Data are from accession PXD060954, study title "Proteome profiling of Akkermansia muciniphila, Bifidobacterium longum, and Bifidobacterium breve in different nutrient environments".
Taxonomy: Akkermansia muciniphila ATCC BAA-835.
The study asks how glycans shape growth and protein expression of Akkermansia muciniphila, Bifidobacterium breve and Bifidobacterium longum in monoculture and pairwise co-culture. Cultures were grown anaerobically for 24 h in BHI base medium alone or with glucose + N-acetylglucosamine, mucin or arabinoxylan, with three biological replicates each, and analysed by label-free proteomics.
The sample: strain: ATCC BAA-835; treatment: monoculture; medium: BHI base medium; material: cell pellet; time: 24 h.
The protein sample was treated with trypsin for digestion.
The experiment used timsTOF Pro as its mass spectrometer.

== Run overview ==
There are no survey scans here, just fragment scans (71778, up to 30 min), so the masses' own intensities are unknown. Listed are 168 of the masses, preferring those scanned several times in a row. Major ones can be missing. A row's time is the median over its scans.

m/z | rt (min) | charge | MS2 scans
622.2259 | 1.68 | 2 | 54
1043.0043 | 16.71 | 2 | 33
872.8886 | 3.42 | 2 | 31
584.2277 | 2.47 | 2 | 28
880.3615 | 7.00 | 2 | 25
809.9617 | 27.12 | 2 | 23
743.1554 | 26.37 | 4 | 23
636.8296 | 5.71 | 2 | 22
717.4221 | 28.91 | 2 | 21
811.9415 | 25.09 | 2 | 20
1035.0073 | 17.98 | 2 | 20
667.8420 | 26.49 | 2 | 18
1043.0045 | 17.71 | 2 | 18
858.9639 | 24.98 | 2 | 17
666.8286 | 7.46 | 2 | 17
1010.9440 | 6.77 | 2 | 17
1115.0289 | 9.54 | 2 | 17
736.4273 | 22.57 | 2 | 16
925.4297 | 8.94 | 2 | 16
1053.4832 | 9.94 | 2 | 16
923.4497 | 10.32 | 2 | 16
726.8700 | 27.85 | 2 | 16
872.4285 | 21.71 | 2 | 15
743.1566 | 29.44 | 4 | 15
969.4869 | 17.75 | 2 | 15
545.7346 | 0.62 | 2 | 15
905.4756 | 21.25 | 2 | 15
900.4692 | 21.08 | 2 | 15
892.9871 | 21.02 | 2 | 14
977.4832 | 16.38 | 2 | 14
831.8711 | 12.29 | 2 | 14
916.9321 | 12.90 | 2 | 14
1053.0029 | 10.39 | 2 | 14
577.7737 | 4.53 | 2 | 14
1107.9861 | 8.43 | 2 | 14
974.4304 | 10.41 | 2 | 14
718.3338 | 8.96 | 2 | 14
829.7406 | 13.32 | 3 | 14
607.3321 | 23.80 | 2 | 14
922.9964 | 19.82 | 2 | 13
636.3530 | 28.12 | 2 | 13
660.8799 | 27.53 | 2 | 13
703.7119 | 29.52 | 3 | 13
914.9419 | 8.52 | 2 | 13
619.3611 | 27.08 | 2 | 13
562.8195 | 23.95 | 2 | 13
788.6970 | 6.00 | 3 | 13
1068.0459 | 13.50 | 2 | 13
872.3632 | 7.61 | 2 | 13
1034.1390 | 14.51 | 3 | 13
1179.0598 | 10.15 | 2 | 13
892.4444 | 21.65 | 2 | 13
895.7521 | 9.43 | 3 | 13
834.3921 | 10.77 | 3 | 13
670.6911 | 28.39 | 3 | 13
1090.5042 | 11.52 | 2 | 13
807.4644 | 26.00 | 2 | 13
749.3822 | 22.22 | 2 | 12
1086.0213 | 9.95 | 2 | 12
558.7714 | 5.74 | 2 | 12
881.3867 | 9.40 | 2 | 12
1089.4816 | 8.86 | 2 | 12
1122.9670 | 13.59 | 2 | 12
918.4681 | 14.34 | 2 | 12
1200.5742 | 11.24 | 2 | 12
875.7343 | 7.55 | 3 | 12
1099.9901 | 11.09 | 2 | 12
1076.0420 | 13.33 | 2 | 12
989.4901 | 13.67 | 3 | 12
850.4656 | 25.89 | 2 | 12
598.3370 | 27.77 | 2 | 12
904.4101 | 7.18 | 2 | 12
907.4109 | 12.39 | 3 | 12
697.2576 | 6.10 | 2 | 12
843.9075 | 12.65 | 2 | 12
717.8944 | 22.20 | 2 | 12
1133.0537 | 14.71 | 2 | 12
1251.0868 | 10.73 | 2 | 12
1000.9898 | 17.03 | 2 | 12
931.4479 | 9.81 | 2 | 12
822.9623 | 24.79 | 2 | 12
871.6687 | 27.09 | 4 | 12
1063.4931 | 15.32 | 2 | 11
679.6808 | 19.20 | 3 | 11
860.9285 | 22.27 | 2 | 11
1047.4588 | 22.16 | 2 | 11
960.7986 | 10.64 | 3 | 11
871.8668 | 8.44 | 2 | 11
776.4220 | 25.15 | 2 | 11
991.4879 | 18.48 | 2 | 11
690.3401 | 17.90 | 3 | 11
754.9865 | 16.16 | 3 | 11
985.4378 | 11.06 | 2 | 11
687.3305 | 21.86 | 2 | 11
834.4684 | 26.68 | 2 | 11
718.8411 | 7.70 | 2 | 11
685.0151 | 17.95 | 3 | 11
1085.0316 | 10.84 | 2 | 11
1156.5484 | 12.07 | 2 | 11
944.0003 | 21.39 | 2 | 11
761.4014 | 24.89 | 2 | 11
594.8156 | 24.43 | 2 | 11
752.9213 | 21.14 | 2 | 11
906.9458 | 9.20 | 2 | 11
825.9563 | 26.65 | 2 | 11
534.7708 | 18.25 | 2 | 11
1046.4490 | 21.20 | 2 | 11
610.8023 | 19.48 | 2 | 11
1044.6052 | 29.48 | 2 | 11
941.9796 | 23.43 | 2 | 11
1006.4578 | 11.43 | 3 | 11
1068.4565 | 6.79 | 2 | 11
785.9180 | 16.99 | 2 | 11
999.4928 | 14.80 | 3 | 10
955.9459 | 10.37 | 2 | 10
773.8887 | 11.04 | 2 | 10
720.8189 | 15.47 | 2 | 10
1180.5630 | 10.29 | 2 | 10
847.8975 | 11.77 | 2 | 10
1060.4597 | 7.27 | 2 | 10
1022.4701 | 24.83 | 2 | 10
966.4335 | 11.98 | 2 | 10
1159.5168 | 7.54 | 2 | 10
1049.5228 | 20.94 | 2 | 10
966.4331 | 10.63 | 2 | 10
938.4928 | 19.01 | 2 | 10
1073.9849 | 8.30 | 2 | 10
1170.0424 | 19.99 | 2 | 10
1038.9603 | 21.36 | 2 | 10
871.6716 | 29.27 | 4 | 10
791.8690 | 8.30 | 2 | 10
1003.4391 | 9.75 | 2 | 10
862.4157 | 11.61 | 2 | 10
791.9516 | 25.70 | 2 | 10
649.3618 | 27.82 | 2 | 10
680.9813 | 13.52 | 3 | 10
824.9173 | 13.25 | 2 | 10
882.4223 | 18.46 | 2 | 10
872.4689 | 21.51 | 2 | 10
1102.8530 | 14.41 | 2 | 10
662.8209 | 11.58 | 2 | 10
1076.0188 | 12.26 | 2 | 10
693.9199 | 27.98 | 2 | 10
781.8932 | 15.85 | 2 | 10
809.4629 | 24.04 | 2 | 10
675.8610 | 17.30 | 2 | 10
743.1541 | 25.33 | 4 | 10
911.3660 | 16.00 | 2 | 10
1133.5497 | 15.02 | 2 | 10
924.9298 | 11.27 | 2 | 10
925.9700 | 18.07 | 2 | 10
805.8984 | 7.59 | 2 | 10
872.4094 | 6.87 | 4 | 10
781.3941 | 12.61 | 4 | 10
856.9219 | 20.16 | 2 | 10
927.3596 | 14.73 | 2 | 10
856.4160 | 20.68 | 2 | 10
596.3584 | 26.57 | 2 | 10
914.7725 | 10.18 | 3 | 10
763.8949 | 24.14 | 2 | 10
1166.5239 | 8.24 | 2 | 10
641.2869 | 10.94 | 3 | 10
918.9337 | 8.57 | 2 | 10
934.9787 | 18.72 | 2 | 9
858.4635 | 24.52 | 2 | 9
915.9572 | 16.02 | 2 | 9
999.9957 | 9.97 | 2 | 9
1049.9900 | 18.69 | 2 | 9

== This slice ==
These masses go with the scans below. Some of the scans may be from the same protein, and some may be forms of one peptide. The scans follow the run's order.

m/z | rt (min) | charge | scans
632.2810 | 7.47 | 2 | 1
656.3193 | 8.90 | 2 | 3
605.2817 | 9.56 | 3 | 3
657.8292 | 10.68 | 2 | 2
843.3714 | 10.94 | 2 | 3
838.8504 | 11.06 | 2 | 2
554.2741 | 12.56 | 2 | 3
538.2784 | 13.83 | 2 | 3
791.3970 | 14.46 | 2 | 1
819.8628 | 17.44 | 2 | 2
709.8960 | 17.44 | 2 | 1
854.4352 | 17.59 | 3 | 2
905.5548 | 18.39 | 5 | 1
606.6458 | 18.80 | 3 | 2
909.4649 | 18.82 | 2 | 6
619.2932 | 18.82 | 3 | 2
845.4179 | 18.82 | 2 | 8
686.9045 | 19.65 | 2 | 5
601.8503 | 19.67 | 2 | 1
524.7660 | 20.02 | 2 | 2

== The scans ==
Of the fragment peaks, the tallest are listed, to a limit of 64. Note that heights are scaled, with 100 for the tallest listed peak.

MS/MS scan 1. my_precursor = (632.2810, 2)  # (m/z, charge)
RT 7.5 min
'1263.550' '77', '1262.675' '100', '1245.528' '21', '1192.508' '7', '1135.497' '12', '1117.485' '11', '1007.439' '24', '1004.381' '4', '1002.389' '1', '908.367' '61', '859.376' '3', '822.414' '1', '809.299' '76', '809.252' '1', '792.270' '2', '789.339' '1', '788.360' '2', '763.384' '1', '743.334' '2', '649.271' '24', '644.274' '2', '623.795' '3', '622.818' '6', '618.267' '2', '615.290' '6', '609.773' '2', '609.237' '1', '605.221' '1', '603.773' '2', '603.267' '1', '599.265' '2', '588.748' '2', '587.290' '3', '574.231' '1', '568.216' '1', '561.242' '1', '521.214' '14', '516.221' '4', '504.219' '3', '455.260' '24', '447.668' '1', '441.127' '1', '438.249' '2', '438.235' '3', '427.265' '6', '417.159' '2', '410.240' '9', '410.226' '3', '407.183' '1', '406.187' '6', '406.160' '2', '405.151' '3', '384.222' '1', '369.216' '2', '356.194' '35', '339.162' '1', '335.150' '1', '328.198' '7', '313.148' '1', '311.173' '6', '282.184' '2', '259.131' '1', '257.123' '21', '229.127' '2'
Peak annotations:
m/z 335.15: y(2) +C[Carbamidomethyl]R
m/z 406.19: y(3) +A
m/z 521.21: y(4) +D
m/z 649.27: y(5) +Q
m/z 809.30: y(6) +C[Carbamidomethyl]
m/z 405.15: y(6)^2+
m/z 908.37: y(7) +V
m/z 1007.44: y(8) +V
m/z 504.22: y(8)^2+
m/z 1135.50: y(9) +Q
m/z 1192.51: y(10) +G
m/z 257.12: b(3) +AGQ
m/z 356.19: b(4) +V
m/z 455.26: b(5) +V
m/z 615.29: b(6) +C[Carbamidomethyl]
m/z 792.27: y(6)-NH3
m/z 1117.49: y(9)-H2O
m/z 339.16: b(4)-NH3
m/z 438.24: b(5)-NH3
m/z 229.13: a(3)
m/z 328.20: a(4)
m/z 427.27: a(5)
m/z 1263.55: precursor
m/z 384.22: int(GQVV)
First choice: AGQVVC[Carbamidomethyl]QDAC[Carbamidomethyl]R - 99%

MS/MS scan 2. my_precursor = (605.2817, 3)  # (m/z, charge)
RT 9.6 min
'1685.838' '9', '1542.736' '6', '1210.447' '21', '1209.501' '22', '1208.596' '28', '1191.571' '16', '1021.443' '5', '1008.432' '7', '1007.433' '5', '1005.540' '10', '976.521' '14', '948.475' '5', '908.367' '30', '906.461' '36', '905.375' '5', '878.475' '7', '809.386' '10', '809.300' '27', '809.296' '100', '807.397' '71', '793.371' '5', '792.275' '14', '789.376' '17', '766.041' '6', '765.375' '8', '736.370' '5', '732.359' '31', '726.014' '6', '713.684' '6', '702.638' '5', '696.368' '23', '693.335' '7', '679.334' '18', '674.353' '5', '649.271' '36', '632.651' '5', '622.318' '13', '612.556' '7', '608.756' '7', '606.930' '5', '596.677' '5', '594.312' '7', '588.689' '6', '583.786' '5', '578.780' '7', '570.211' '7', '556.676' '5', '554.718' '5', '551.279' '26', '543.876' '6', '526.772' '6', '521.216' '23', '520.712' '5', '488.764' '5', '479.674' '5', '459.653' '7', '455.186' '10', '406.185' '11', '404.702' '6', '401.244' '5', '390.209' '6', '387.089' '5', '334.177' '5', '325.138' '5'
Relative to scan 1, this peptide measures about 550.28 Da heavier. Shared peaks include that scan's y(3), y(4), y(5), y(6), y(7) and y(8). Moved by the same mass: that scan's b(3) to 807.40 (b(8) here), b(4) to 906.46 (b(9) here), b(5) to 1005.54 (b(10) here).
Peak annotations:
m/z 406.19: y(3) +AC[Carbamidomethyl]R
m/z 521.22: y(4) +D
m/z 649.27: y(5) +Q
m/z 325.14: y(5)^2+
m/z 809.30: y(6) +C[Carbamidomethyl]
m/z 908.37: y(7) +V
m/z 1007.43: y(8) +V
m/z 551.28: b(5)
m/z 622.32: b(6) +A
m/z 679.33: b(7) +G
m/z 807.40: b(8) +Q
m/z 906.46: b(9) +V
m/z 1005.54: b(10) +V
m/z 792.28: y(6)-NH3
m/z 789.38: b(8)-H2O
m/z 878.48: a(9)
First choice: KSTAYAGQVVC[Carbamidomethyl]QDAC[Carbamidomethyl]R - 99%

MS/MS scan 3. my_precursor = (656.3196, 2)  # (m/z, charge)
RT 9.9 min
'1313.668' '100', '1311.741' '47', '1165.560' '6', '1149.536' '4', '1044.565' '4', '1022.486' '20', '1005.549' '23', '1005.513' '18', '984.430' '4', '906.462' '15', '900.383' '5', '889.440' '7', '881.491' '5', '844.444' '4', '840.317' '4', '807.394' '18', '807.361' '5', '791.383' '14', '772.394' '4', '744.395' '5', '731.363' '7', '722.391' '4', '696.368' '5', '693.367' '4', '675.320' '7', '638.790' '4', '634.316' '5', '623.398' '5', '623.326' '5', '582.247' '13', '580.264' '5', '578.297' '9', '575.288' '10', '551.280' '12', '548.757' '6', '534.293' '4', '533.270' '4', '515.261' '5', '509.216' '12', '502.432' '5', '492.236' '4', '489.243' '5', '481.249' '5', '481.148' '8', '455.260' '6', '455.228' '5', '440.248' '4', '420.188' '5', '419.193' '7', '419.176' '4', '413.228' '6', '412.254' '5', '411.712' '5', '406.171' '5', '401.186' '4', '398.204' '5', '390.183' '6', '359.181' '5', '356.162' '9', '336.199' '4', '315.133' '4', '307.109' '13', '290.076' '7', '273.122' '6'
Compared with scan 2, the neutral mass is about 502.20 Da lighter. Shared peaks include that scan's b(5), b(8) and b(9). Shifted by that mass: scan 2's y(6) to 307.11 (y(2) here), y(7) to 406.17 (y(3) here).
Peak annotations:
m/z 307.11: y(2) +C[Carbamidomethyl]Q
m/z 406.17: y(3) +V
m/z 551.28: b(5)
m/z 807.39: b(8) +AGQ
m/z 906.46: b(9) +V
m/z 1165.56: b(11) +VC[Carbamidomethyl]
m/z 290.08: y(2)-NH3
m/z 533.27: b(5)-H2O
m/z 889.44: b(9)-NH3
First choice: KSTAYAGQVVC[Carbamidomethyl]Q - 85%; alternatively anything else - 15%

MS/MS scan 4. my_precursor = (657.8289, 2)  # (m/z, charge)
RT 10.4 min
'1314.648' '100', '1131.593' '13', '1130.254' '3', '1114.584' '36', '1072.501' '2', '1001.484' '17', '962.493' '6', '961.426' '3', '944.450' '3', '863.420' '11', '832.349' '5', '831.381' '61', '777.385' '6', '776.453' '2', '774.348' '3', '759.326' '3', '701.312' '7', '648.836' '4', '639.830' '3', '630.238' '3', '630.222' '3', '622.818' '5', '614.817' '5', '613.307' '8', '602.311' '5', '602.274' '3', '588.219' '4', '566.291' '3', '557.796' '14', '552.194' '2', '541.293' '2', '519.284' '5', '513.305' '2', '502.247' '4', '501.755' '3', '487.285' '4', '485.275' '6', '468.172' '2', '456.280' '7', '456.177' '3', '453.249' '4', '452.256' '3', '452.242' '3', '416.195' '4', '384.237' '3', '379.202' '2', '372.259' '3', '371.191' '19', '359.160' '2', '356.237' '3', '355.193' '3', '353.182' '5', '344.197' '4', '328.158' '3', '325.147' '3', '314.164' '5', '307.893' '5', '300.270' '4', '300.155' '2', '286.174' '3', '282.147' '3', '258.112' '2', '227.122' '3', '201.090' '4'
Peak annotations:
m/z 372.26: y(3) +KPK
m/z 487.29: y(4) +D
m/z 602.31: y(5) +D
m/z 774.35: y(7) +GD
m/z 831.38: y(8) +G
m/z 416.20: y(8)^2+
m/z 944.45: y(9) +L
m/z 1001.48: y(10) +G
m/z 1114.58: y(11) +L
m/z 557.80: y(11)^2+
m/z 201.09: b(2) +AE
m/z 371.19: b(4) +LG
m/z 541.29: b(6) +LG
m/z 613.31: y(12)-H2O^2+
m/z 353.18: b(4)-H2O
m/z 286.17: a(3)
m/z 648.84: precursor-H2O^2+
m/z 1314.65: precursor
m/z 300.16: int(ELG)
First choice: AELGLGGDDDKPK - 99%

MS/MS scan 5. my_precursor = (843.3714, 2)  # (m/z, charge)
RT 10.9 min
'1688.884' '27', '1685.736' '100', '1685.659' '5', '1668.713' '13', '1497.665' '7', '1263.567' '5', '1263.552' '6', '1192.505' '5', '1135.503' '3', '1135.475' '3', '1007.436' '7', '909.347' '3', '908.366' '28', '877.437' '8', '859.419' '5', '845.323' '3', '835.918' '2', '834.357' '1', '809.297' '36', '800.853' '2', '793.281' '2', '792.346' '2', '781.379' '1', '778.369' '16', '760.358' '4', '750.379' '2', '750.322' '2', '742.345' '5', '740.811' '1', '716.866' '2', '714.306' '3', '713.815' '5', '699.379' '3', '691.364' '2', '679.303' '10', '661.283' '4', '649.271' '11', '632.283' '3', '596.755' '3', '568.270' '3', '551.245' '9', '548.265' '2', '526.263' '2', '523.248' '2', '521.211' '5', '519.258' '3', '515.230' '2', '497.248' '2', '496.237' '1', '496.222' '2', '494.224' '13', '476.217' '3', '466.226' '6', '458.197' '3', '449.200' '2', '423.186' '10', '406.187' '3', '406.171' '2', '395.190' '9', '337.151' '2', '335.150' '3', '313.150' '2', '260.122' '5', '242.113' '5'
Against scan 2, the neutral mass is about 128.10 Da lighter. Shared peaks include that scan's y(3), y(4), y(5), y(6), y(7) and y(8). Moved by the same mass: scan 2's b(5) to 423.19 (b(4) here), b(6) to 494.22 (b(5) here), b(7) to 551.25 (b(6) here), b(8) to 679.30 (b(7) here), b(9) to 778.37 (b(8) here).
Peak annotations:
m/z 335.15: y(2) +C[Carbamidomethyl]R
m/z 406.19: y(3) +A
m/z 521.21: y(4) +D
m/z 649.27: y(5) +Q
m/z 809.30: y(6) +C[Carbamidomethyl]
m/z 908.37: y(7) +V
m/z 1007.44: y(8) +V
m/z 1135.50: y(9) +Q
m/z 1192.51: y(10) +G
m/z 596.76: y(10)^2+
m/z 1263.55: y(11) +A
m/z 632.28: y(11)^2+
m/z 713.82: y(12)^2+ +Y
m/z 1497.67: y(13) +A
m/z 260.12: b(3) +STA
m/z 423.19: b(4) +Y
m/z 494.22: b(5) +A
m/z 551.25: b(6) +G
m/z 679.30: b(7) +Q
m/z 778.37: b(8) +V
m/z 877.44: b(9) +V
m/z 740.81: y(13)-NH3^2+
m/z 242.11: b(3)-H2O
m/z 476.22: b(5)-H2O
m/z 661.28: b(7)-H2O
m/z 760.36: b(8)-H2O
m/z 859.42: b(9)-H2O
m/z 395.19: a(4)
m/z 466.23: a(5)
m/z 523.25: a(6)
m/z 750.38: a(8)
m/z 834.36: precursor-H2O^2+
m/z 1685.74: precursor
First choice: STAYAGQVVC[Carbamidomethyl]QDAC[Carbamidomethyl]R - 99%

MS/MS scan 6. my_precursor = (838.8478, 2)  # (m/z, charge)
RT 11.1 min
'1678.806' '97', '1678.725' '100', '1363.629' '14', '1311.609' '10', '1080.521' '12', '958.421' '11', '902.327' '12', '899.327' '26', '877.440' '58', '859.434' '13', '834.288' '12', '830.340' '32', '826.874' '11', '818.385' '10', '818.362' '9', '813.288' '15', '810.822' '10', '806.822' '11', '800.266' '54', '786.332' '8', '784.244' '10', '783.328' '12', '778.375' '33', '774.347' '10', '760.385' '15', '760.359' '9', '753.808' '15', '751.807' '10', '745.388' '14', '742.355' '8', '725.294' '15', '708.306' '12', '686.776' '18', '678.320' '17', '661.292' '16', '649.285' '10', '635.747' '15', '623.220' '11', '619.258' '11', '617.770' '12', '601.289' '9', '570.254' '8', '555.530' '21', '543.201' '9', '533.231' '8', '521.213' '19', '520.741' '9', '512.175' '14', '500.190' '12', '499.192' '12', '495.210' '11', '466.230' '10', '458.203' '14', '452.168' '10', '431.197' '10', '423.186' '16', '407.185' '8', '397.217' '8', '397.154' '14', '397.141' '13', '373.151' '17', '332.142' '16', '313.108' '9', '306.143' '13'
Peak annotations:
m/z 521.21: y(4)
m/z 800.27: y(6) +C[Trioxidation]Q
m/z 899.33: y(7) +V
m/z 423.19: b(4)
m/z 778.38: b(8)
m/z 877.44: b(9) +V
m/z 619.26: y(11)-NH3^2+
m/z 786.33: y(14)-H2O^2+
m/z 533.23: b(6)-H2O
m/z 661.29: b(7)-H2O
m/z 760.36: b(8)-H2O
m/z 859.43: b(9)-H2O
m/z 830.34: precursor-NH3^2+
m/z 306.14: int(AYA)
First choice: STAYAGQVVC[Trioxidation]QDAC[Carbamidomethyl]R - 40%; alternatively anything else - 60%

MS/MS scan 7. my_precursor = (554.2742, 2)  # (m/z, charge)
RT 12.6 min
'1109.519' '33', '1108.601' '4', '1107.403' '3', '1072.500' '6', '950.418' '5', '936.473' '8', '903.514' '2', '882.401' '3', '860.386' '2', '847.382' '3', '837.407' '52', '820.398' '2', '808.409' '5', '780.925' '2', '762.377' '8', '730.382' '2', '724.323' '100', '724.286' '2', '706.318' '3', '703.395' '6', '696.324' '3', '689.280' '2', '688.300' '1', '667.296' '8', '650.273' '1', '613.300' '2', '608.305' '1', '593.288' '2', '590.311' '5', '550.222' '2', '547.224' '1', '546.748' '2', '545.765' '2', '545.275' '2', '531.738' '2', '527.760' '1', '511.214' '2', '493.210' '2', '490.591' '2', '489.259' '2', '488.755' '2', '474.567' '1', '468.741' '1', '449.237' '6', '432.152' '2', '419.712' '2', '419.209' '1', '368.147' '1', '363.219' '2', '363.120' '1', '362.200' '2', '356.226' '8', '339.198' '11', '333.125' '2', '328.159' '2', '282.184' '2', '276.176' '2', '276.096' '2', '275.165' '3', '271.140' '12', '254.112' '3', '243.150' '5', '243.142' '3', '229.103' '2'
Peak annotations:
m/z 362.20: y(4)
m/z 449.24: y(5) +S
m/z 667.30: y(6) +W[Dioxidation]
m/z 724.32: y(7) +G
m/z 837.41: y(8) +I
m/z 419.21: y(8)^2+
m/z 936.47: y(9) +V
m/z 468.74: y(9)^2+
m/z 271.14: b(3) +GNV
m/z 650.27: y(6)-NH3
m/z 706.32: y(7)-H2O
m/z 254.11: b(3)-NH3
m/z 243.14: a(3)
m/z 545.28: precursor-H2O^2+
m/z 545.77: precursor-NH3^2+
m/z 276.10: int(GW[Dioxidation])
First choice: GNVIGW[Dioxidation]SSAGK - 90%

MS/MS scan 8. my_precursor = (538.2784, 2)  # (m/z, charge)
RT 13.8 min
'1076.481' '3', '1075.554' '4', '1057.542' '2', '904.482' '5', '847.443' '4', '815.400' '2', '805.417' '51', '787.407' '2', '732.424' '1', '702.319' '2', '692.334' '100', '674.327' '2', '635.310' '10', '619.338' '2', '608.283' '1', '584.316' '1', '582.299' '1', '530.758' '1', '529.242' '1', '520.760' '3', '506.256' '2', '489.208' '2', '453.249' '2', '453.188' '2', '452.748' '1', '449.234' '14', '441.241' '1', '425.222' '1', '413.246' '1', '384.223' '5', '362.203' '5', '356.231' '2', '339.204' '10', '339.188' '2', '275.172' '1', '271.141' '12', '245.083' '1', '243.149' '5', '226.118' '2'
Against scan 7, this peptide measures about 31.99 Da lighter. Shared peaks include that scan's b(3), y(4) and y(5). Shifted by that mass, divided by the ion's charge: that scan's y(6) to 635.31, y(7) to 692.33, y(8) to 805.42, y(9) to 904.48, y(9)^2+ to 452.75.
Peak annotations:
m/z 275.17: y(3) +AGK
m/z 362.20: y(4) +S
m/z 449.23: y(5) +S
m/z 635.31: y(6) +W
m/z 692.33: y(7) +G
m/z 805.42: y(8) +I
m/z 904.48: y(9) +V
m/z 452.75: y(9)^2+
m/z 271.14: b(3) +GNV
m/z 384.22: b(4) +I
m/z 441.24: b(5) +G
m/z 674.33: y(7)-H2O
m/z 787.41: y(8)-H2O
m/z 243.15: a(3)
m/z 356.23: a(4)
m/z 413.25: a(5)
m/z 1075.55: precursor
First choice: GNVIGWSSAGK - 99%

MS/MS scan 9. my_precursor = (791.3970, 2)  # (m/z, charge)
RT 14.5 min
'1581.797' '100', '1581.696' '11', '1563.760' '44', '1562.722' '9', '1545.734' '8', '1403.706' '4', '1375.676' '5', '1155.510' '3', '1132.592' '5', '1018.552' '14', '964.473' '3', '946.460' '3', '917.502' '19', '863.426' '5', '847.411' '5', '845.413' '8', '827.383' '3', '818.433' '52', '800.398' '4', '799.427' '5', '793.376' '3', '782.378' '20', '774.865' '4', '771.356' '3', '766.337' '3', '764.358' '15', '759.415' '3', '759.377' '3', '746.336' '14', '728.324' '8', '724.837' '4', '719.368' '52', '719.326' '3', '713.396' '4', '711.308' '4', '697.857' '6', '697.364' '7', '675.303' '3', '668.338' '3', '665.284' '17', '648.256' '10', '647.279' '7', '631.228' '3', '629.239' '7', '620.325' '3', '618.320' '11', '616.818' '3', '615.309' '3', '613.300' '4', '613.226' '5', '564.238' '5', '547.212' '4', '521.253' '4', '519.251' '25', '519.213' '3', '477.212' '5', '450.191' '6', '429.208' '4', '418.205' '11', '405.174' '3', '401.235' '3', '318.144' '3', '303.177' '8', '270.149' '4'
Peak annotations:
m/z 303.18: y(2) +QR
m/z 418.21: y(3) +D
m/z 519.25: y(4) +T
m/z 618.32: y(5) +V
m/z 719.37: y(6) +T
m/z 818.43: y(7) +V
m/z 917.50: y(8) +V
m/z 1018.55: y(9) +T
m/z 1132.59: y(10) +N
m/z 697.36: y(12)^2+ +FN
m/z 450.19: b(4)
m/z 564.24: b(5) +N
m/z 665.28: b(6) +T
m/z 764.36: b(7) +V
m/z 863.43: b(8) +V
m/z 964.47: b(9) +T
m/z 615.31: y(11)-NH3^2+
m/z 1375.68: y(12)-H2O
m/z 318.14: b(3)-H2O
m/z 547.21: b(5)-NH3
m/z 647.28: b(6)-H2O
m/z 648.26: b(6)-NH3
m/z 746.34: b(7)-H2O
m/z 845.41: b(8)-H2O
m/z 946.46: b(9)-H2O
m/z 429.21: int(NNTV)
m/z 477.21: int(TFNN)
First choice: STFNNTVVTVTDQR - 99%

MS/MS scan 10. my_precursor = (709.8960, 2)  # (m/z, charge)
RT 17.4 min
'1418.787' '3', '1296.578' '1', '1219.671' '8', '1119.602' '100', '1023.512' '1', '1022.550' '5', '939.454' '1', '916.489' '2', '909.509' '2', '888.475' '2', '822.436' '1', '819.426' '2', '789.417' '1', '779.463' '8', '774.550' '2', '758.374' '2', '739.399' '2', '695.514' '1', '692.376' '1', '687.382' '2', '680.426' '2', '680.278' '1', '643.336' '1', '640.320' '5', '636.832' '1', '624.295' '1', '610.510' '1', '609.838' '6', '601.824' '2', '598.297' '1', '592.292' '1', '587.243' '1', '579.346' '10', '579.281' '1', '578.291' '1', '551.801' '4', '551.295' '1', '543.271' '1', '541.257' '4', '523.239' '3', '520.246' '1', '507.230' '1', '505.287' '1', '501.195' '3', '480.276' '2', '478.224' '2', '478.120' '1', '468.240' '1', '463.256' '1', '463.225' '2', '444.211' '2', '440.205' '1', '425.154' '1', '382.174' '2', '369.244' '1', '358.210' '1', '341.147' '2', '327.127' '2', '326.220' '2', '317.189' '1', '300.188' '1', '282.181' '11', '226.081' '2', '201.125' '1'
Peak annotations:
m/z 480.28: y(4)
m/z 579.35: y(5) +V
m/z 779.46: y(7) +TV
m/z 1022.55: y(9) +NE
m/z 1119.60: y(10) +P
m/z 609.84: y(11)^2+ +V
m/z 201.13: b(2) +VT
m/z 300.19: b(3) +V
m/z 640.32: b(6) +PNE
m/z 463.26: y(4)-NH3
m/z 551.30: y(10)-H2O^2+
m/z 551.80: y(10)-NH3^2+
m/z 282.18: b(3)-H2O
m/z 822.44: b(8)-H2O
m/z 1418.79: precursor
m/z 341.15: int(PNE)
m/z 444.21: int(NETV)
m/z 541.26: int(PNETV)
First choice: VTVPNETVVYLGK - 99%

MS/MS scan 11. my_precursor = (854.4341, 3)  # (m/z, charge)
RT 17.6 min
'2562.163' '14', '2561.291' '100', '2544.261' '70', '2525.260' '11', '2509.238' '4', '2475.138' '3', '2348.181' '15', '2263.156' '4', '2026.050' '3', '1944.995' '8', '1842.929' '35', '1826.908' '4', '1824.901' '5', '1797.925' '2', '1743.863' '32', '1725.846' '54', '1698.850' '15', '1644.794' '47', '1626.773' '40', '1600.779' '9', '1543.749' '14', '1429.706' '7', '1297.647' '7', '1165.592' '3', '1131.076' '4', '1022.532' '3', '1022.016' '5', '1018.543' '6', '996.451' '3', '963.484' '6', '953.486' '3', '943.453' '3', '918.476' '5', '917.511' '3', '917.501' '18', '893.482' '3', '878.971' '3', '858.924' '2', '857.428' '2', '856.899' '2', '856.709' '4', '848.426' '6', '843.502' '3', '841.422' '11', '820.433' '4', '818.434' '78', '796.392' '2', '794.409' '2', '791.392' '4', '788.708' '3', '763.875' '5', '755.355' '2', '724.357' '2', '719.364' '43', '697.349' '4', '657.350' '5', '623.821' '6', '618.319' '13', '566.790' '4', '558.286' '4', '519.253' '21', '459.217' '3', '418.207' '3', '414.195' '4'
Relative to scan 9, the neutral mass is about 979.50 Da heavier. Recurring here: scan 9's y(3), y(4), y(5), y(6), y(7), y(8), y(9) and y(12)^2+. Shifted by that mass: scan 9's b(4) to 1429.71 (b(14) here), b(5) to 1543.75 (b(15) here), b(6) to 1644.79 (b(16) here), b(7) to 1743.86 (b(17) here), b(8) to 1842.93 (b(18) here).
Peak annotations:
m/z 418.21: y(3) +DQR
m/z 519.25: y(4) +T
m/z 618.32: y(5) +V
m/z 719.36: y(6) +T
m/z 818.43: y(7) +V
m/z 917.50: y(8) +V
m/z 1018.54: y(9) +T
m/z 623.82: y(11)^2+ +NN
m/z 697.35: y(12)^2+ +F
m/z 791.39: y(14)^2+ +ST
m/z 1131.08: y(21)^2+
m/z 2348.18: y(22) +S
m/z 459.22: b(5)
m/z 558.29: b(6) +V
m/z 657.35: b(7) +V
m/z 794.41: b(8) +H
m/z 893.48: b(9) +V
m/z 1429.71: b(14)
m/z 1543.75: b(15) +N
m/z 1644.79: b(16) +T
m/z 1743.86: b(17) +V
m/z 1842.93: b(18) +V
m/z 1022.02: b(20)^2+ +TV
m/z 1165.59: y(22)-H2O^2+
m/z 963.48: b(10)-NH3
m/z 1297.65: b(13)-H2O
m/z 763.88: b(15)-NH3^2+
m/z 1626.77: b(16)-H2O
m/z 1725.85: b(17)-H2O
m/z 1824.90: b(18)-H2O
m/z 848.43: precursor-H2O^3+
m/z 2561.29: precursor
First choice: NVSTGVVHVSSTFNNTVVTVTDQR - 99%

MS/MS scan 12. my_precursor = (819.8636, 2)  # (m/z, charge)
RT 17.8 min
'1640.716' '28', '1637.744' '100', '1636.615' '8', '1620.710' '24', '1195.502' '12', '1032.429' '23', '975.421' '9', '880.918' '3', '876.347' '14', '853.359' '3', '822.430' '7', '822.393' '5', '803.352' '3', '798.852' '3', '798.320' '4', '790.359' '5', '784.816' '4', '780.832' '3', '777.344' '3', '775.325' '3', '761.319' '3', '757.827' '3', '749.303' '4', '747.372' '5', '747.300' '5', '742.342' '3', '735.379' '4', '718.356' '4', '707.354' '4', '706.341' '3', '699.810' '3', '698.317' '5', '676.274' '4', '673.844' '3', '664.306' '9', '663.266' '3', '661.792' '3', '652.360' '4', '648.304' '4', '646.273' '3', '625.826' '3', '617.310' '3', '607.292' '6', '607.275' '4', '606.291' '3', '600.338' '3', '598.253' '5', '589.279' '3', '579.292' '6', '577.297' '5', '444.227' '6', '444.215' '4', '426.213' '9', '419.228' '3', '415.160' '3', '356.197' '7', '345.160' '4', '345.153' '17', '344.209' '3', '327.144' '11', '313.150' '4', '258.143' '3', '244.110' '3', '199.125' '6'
Peak annotations:
m/z 747.30: y(6)
m/z 876.35: y(7) +E
m/z 975.42: y(8) +V
m/z 1032.43: y(9) +G
m/z 1195.50: y(10) +Y
m/z 598.25: y(10)^2+
m/z 698.32: y(12)^2+ +TV
m/z 244.11: b(2) +GW
m/z 345.15: b(3) +T
m/z 444.23: b(4) +V
m/z 607.29: b(5) +Y
m/z 664.31: b(6) +G
m/z 327.14: b(3)-H2O
m/z 426.21: b(4)-H2O
m/z 589.28: b(5)-H2O
m/z 579.29: a(5)
m/z 419.23: int(VYGV)
First choice: GWTVYGVEPNDDMR - 99%

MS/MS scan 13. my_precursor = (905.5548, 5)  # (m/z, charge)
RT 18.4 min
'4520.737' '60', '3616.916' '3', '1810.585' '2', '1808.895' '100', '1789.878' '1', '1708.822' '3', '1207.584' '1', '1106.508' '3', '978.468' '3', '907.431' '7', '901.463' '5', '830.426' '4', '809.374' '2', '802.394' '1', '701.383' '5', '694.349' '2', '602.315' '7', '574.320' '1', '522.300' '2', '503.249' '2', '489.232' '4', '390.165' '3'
Peak annotations: no assignments
First choice: no confident match

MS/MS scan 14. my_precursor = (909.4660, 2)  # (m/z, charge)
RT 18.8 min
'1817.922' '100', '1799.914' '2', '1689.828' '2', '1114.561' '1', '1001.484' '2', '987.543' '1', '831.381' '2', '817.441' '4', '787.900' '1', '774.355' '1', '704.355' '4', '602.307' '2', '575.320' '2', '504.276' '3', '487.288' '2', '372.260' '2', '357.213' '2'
Compared with scan 4, the neutral mass is about 503.27 Da heavier. The peaks in common include that scan's y(3), y(4), y(5), y(7), y(8), y(10) and y(11). Moved by the same mass: scan 4's b(2) to 704.36 (b(6) here).
Peak annotations:
m/z 372.26: y(3) +KPK
m/z 487.29: y(4) +D
m/z 602.31: y(5) +D
m/z 774.36: y(7) +GD
m/z 831.38: y(8) +G
m/z 1001.48: y(10) +GL
m/z 1114.56: y(11) +L
m/z 1689.83: y(16)
m/z 357.21: b(3) +KDI
m/z 504.28: b(4) +F
m/z 575.32: b(5) +A
m/z 704.36: b(6) +E
m/z 817.44: b(7) +L
m/z 987.54: b(9) +GL
m/z 787.90: b(15)^2+
m/z 1817.92: precursor
First choice: KDIFAELGLGGDDDKPK - 99%

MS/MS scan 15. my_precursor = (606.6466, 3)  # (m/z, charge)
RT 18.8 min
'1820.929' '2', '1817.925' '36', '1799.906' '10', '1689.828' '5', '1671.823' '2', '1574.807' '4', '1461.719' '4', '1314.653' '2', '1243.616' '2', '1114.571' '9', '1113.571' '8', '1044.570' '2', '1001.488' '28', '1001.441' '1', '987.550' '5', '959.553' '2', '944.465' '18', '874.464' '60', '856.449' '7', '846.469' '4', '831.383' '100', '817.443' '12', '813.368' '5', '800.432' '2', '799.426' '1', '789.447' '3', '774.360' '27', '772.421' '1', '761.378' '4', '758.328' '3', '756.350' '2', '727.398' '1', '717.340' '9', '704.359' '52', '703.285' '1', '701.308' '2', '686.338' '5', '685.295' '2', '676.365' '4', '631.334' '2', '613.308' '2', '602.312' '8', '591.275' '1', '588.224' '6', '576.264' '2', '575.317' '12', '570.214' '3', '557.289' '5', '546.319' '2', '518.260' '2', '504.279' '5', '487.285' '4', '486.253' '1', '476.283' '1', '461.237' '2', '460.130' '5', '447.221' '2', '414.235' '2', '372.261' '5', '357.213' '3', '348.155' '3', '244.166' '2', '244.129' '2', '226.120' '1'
Same neutral mass as scan 14, at another charge and at about the same time. Recurring here: scan 14's y(3), y(4), y(5), y(7), y(8), y(10), y(11) and y(16).
Peak annotations:
m/z 244.17: y(2) +PK
m/z 372.26: y(3) +K
m/z 487.29: y(4) +D
m/z 602.31: y(5) +D
m/z 717.34: y(6) +D
m/z 774.36: y(7) +G
m/z 831.38: y(8) +G
m/z 944.47: y(9) +L
m/z 1001.49: y(10) +G
m/z 1114.57: y(11) +L
m/z 1243.62: y(12) +E
m/z 1314.65: y(13) +A
m/z 1461.72: y(14) +F
m/z 1574.81: y(15) +I
m/z 1689.83: y(16) +D
m/z 244.13: b(2) +KD
m/z 357.21: b(3) +I
m/z 504.28: b(4) +F
m/z 575.32: b(5) +A
m/z 704.36: b(6) +E
m/z 817.44: b(7) +L
m/z 874.46: b(8) +G
m/z 987.55: b(9) +L
m/z 1044.57: b(10) +G
m/z 1671.82: b(16)
m/z 756.35: y(7)-H2O
m/z 813.37: y(8)-H2O
m/z 613.31: y(12)-H2O^2+
m/z 226.12: b(2)-H2O
m/z 799.43: b(7)-H2O
m/z 856.45: b(8)-H2O
m/z 476.28: a(4)
m/z 676.37: a(6)
m/z 789.45: a(7)
m/z 846.47: a(8)
m/z 959.55: a(9)
m/z 1817.93: precursor
m/z 348.16: int(FAE)
m/z 447.22: int(DIFA)
m/z 461.24: int(IFAE)
First choice: KDIFAELGLGGDDDKPK - 99%

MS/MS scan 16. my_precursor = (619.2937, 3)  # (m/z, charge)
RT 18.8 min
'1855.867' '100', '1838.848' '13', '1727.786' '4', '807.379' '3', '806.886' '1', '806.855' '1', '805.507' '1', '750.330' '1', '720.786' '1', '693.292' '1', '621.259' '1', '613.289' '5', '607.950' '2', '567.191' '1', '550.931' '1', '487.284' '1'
Peak annotations:
m/z 487.28: y(4)
m/z 750.33: y(14)^2+
m/z 806.89: y(15)^2+ +I
m/z 1727.79: y(16) +D
m/z 806.86: b(15)^2+
m/z 613.29: precursor-H2O^3+
m/z 1855.87: precursor
First choice: KDIFAELGLGGDDDKPK with a calcium ion in place of two protons (+37.947 Da) (unlocalised) - 40%; alternatively anything else - 60%

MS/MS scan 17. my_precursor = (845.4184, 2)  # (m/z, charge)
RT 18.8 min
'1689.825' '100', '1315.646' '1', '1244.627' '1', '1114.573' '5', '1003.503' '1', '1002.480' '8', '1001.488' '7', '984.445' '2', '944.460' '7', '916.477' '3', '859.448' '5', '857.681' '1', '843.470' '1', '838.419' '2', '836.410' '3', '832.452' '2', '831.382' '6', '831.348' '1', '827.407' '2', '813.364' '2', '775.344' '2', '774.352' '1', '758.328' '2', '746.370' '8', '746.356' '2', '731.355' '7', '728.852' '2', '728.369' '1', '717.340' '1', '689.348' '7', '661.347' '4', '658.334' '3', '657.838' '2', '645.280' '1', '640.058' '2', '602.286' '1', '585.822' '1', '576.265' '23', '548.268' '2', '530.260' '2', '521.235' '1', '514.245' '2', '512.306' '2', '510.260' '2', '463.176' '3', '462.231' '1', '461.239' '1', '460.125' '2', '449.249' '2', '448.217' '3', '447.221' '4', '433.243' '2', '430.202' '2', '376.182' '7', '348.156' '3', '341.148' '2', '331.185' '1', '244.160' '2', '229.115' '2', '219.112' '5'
Compared with scan 14, this peptide measures about 128.10 Da lighter. Recurring here: scan 14's y(7), y(8), y(10) and y(11). Shifted by that mass: scan 14's b(3) to 229.12 (b(2) here), b(4) to 376.18 (b(3) here), b(5) to 447.22 (b(4) here), b(6) to 576.27 (b(5) here), b(7) to 689.35 (b(6) here).
Peak annotations:
m/z 717.34: y(6)
m/z 774.35: y(7) +G
m/z 831.38: y(8) +G
m/z 944.46: y(9) +L
m/z 1001.49: y(10) +G
m/z 1114.57: y(11) +L
m/z 657.84: y(13)^2+ +AE
m/z 731.36: y(14)^2+ +F
m/z 229.12: b(2) +DI
m/z 376.18: b(3) +F
m/z 447.22: b(4) +A
m/z 576.27: b(5) +E
m/z 689.35: b(6) +L
m/z 746.37: b(7) +G
m/z 859.45: b(8) +L
m/z 916.48: b(9) +G
m/z 813.36: y(8)-H2O
m/z 984.45: y(10)-NH3
m/z 728.37: b(7)-H2O
m/z 548.27: a(5)
m/z 836.41: precursor-H2O^2+
m/z 1689.83: precursor
m/z 348.16: int(FAE)
m/z 461.24: int(IFAE)
First choice: DIFAELGLGGDDDKPK - 99%

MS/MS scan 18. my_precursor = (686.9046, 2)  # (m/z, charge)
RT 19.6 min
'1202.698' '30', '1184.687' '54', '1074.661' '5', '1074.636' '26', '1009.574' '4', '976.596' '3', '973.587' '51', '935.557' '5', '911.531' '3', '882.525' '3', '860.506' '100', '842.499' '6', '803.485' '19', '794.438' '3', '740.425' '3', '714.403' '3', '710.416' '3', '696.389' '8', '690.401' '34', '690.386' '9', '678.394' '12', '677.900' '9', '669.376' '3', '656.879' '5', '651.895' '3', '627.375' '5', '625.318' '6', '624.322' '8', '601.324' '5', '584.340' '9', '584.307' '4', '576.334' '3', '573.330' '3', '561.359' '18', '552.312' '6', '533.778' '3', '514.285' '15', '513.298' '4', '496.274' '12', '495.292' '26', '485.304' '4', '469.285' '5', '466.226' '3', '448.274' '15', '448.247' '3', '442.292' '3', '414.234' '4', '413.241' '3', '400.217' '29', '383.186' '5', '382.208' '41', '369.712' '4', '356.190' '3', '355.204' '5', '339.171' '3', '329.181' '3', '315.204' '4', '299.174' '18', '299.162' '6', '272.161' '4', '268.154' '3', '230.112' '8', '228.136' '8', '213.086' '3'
Peak annotations:
m/z 448.27: y(4)
m/z 561.36: y(5) +I
m/z 690.40: y(6) +E
m/z 803.49: y(7) +I
m/z 860.51: y(8) +G
m/z 973.59: y(9) +I
m/z 1074.64: y(10) +T
m/z 1202.70: y(11) +Q
m/z 299.17: b(3) +AVQ
m/z 400.22: b(4) +T
m/z 513.30: b(5) +I
m/z 842.50: y(8)-H2O
m/z 1184.69: y(11)-H2O
m/z 382.21: b(4)-H2O
m/z 383.19: b(4)-NH3
m/z 495.29: b(5)-H2O
m/z 496.27: b(5)-NH3
m/z 552.31: b(6)-H2O
m/z 794.44: b(8)-H2O
m/z 485.30: a(5)
m/z 677.90: precursor-H2O^2+
m/z 678.39: precursor-NH3^2+
m/z 228.14: int(VQ)
m/z 230.11: int(QT)
m/z 272.16: int(TIG)
m/z 329.18: int(VQT)
m/z 413.24: int(IGIE)
First choice: AVQTIGIEITSIK - 99%

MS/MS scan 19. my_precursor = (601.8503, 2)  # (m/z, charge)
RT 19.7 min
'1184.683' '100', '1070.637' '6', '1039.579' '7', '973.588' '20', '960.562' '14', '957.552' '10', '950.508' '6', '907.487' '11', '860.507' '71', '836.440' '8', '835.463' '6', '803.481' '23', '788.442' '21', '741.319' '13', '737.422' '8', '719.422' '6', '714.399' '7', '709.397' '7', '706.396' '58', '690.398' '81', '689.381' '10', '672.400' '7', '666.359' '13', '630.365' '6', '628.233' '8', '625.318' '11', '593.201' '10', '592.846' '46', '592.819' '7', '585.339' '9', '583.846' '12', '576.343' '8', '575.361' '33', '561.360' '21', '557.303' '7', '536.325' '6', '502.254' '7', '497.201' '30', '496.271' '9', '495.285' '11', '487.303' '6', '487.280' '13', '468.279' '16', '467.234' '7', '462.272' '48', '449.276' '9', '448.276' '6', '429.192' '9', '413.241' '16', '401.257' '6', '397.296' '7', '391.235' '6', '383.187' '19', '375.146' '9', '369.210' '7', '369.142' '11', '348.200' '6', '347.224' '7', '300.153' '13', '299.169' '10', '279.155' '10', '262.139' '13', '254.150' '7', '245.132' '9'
Against scan 18, this peptide measures about 170.11 Da lighter. Shared peaks include that scan's y(4), y(5), y(6), y(7), y(8) and y(9).
Peak annotations:
m/z 347.22: y(3) +SIK
m/z 448.28: y(4) +T
m/z 561.36: y(5) +I
m/z 690.40: y(6) +E
m/z 803.48: y(7) +I
m/z 860.51: y(8) +G
m/z 973.59: y(9) +I
m/z 487.30: y(9)^2+
m/z 672.40: y(6)-H2O
m/z 383.19: b(4)-NH3
m/z 495.29: b(5)-H2O
m/z 496.27: b(5)-NH3
m/z 625.32: b(6)-NH3
m/z 737.42: b(7)-H2O
m/z 1039.58: b(10)-NH3
m/z 592.85: precursor-H2O^2+
m/z 300.15: int(GIE)
m/z 413.24: int(IGIE)
First choice: QTIGIEITSIK - 99%

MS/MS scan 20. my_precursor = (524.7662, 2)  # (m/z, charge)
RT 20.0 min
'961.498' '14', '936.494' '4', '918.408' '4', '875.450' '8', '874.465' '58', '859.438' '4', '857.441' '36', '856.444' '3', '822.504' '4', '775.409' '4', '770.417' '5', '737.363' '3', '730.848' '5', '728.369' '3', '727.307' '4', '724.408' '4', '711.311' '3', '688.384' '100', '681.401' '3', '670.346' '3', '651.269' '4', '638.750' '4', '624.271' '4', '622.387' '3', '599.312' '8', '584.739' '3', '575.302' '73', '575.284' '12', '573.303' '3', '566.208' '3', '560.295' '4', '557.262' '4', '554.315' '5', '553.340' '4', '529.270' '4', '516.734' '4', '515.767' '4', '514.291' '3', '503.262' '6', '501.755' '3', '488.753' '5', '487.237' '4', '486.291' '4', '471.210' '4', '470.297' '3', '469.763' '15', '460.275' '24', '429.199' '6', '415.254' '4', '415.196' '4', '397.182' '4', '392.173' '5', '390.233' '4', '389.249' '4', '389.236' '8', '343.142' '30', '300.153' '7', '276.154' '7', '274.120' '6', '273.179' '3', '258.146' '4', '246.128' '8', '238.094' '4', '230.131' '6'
Peak annotations:
m/z 276.15: y(2) +EK
m/z 389.24: y(3) +L
m/z 460.28: y(4) +A
m/z 575.30: y(5) +D
m/z 688.38: y(6) +L
m/z 874.47: y(7) +W
m/z 961.50: y(8) +S
m/z 258.15: y(2)-H2O
m/z 857.44: y(7)-NH3
m/z 343.14: b(3)-H2O
m/z 515.77: precursor-H2O^2+
m/z 274.12: int(SW)
m/z 300.15: int(LDA)
m/z 415.20: int(WLD)
m/z 429.20: int(DALE)
First choice: SSWLDALEK - 99%

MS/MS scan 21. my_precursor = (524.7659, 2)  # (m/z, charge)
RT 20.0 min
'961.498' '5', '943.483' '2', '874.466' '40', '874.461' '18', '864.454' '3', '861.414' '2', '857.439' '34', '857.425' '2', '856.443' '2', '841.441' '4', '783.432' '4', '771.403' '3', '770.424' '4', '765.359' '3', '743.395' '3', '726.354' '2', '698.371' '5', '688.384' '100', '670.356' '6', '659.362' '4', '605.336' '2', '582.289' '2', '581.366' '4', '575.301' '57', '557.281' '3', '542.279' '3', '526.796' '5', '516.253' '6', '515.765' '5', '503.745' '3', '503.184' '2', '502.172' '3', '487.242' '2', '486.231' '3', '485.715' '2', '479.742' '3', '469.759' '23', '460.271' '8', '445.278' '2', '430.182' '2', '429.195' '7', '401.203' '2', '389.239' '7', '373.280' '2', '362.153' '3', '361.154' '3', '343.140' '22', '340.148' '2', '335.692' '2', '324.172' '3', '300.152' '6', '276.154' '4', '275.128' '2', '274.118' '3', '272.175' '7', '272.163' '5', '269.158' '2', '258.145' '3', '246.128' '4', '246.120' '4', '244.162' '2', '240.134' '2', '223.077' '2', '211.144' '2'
The same precursor as scan 20 and at about the same time. Recurring here: that scan's y(2), y(3), y(4), y(5), y(6), y(7) and y(8).
Peak annotations:
m/z 276.15: y(2) +EK
m/z 389.24: y(3) +L
m/z 460.27: y(4) +A
m/z 575.30: y(5) +D
m/z 688.38: y(6) +L
m/z 874.47: y(7) +W
m/z 961.50: y(8) +S
m/z 361.15: b(3) +SSW
m/z 258.15: y(2)-H2O
m/z 335.69: y(6)-H2O^2+
m/z 856.44: y(7)-H2O
m/z 857.44: y(7)-NH3
m/z 943.48: y(8)-H2O
m/z 343.14: b(3)-H2O
m/z 515.77: precursor-H2O^2+
m/z 516.25: precursor-NH3^2+
m/z 274.12: int(SW)
m/z 300.15: int(LDA)
m/z 429.20: int(DALE)
m/z 486.23: int(WLDA)
First choice: SSWLDALEK - 99%

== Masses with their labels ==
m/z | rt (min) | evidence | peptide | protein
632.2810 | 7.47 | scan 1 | AGQVVC[Carbamidomethyl]QDAC[Carbamidomethyl]R | rpsK
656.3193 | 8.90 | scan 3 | KSTAYAGQVVC[Carbamidomethyl]Q | rpsK
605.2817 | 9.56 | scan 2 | KSTAYAGQVVC[Carbamidomethyl]QDAC[Carbamidomethyl]R | rpsK
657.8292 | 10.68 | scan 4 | AELGLGGDDDKPK | rpsK
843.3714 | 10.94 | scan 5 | STAYAGQVVC[Carbamidomethyl]QDAC[Carbamidomethyl]R | rpsK
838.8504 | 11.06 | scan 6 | STAYAGQVVC[Trioxidation]QDAC[Carbamidomethyl]R (only a guess) | rpsK, if the peptide is right
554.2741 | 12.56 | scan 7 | GNVIGW[Dioxidation]SSAGK | rpsK
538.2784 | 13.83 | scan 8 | GNVIGWSSAGK | rpsK
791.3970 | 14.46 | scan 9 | STFNNTVVTVTDQR | rpsK
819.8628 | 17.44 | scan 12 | GWTVYGVEPNDDMR | Methyltransferase type 11 (B2UPH8)
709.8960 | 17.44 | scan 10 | VTVPNETVVYLGK | Methyltransferase type 11 (B2UPH8)
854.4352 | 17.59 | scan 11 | NVSTGVVHVSSTFNNTVVTVTDQR | rpsK
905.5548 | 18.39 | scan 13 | unknown | -
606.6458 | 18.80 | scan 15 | KDIFAELGLGGDDDKPK | rpsK
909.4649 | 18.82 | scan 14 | KDIFAELGLGGDDDKPK | rpsK
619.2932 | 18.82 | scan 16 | KDIFAELGLGGDDDKPK with a calcium ion in place of two protons (+37.947 Da) (unlocalised) (only a guess) | rpsK, if the peptide is right
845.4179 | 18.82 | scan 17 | DIFAELGLGGDDDKPK | rpsK
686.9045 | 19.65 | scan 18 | AVQTIGIEITSIK | rpsK
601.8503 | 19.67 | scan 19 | QTIGIEITSIK | rpsK
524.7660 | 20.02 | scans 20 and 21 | SSWLDALEK | Methyltransferase type 11 (B2UPH8)

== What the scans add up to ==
- Scans 1, 2, 3, 4, 5, 7, 8, 9, 11, 14, 15, 17, 18 and 19: 12 peptides of Small ribosomal subunit protein uS11 (rpsK, B2UNG4). These scans cover residues 44-60, 69-103, 111-126 and 153-165 of its 183 residues. Scans 6 and 16 may belong here too.
- Scans 10, 12, 20 and 21: 3 peptides of Methyltransferase type 11 (Amuc_0618, B2UPH8). These scans cover residues 58-71, 217-225 and 236-248 of its 249 residues.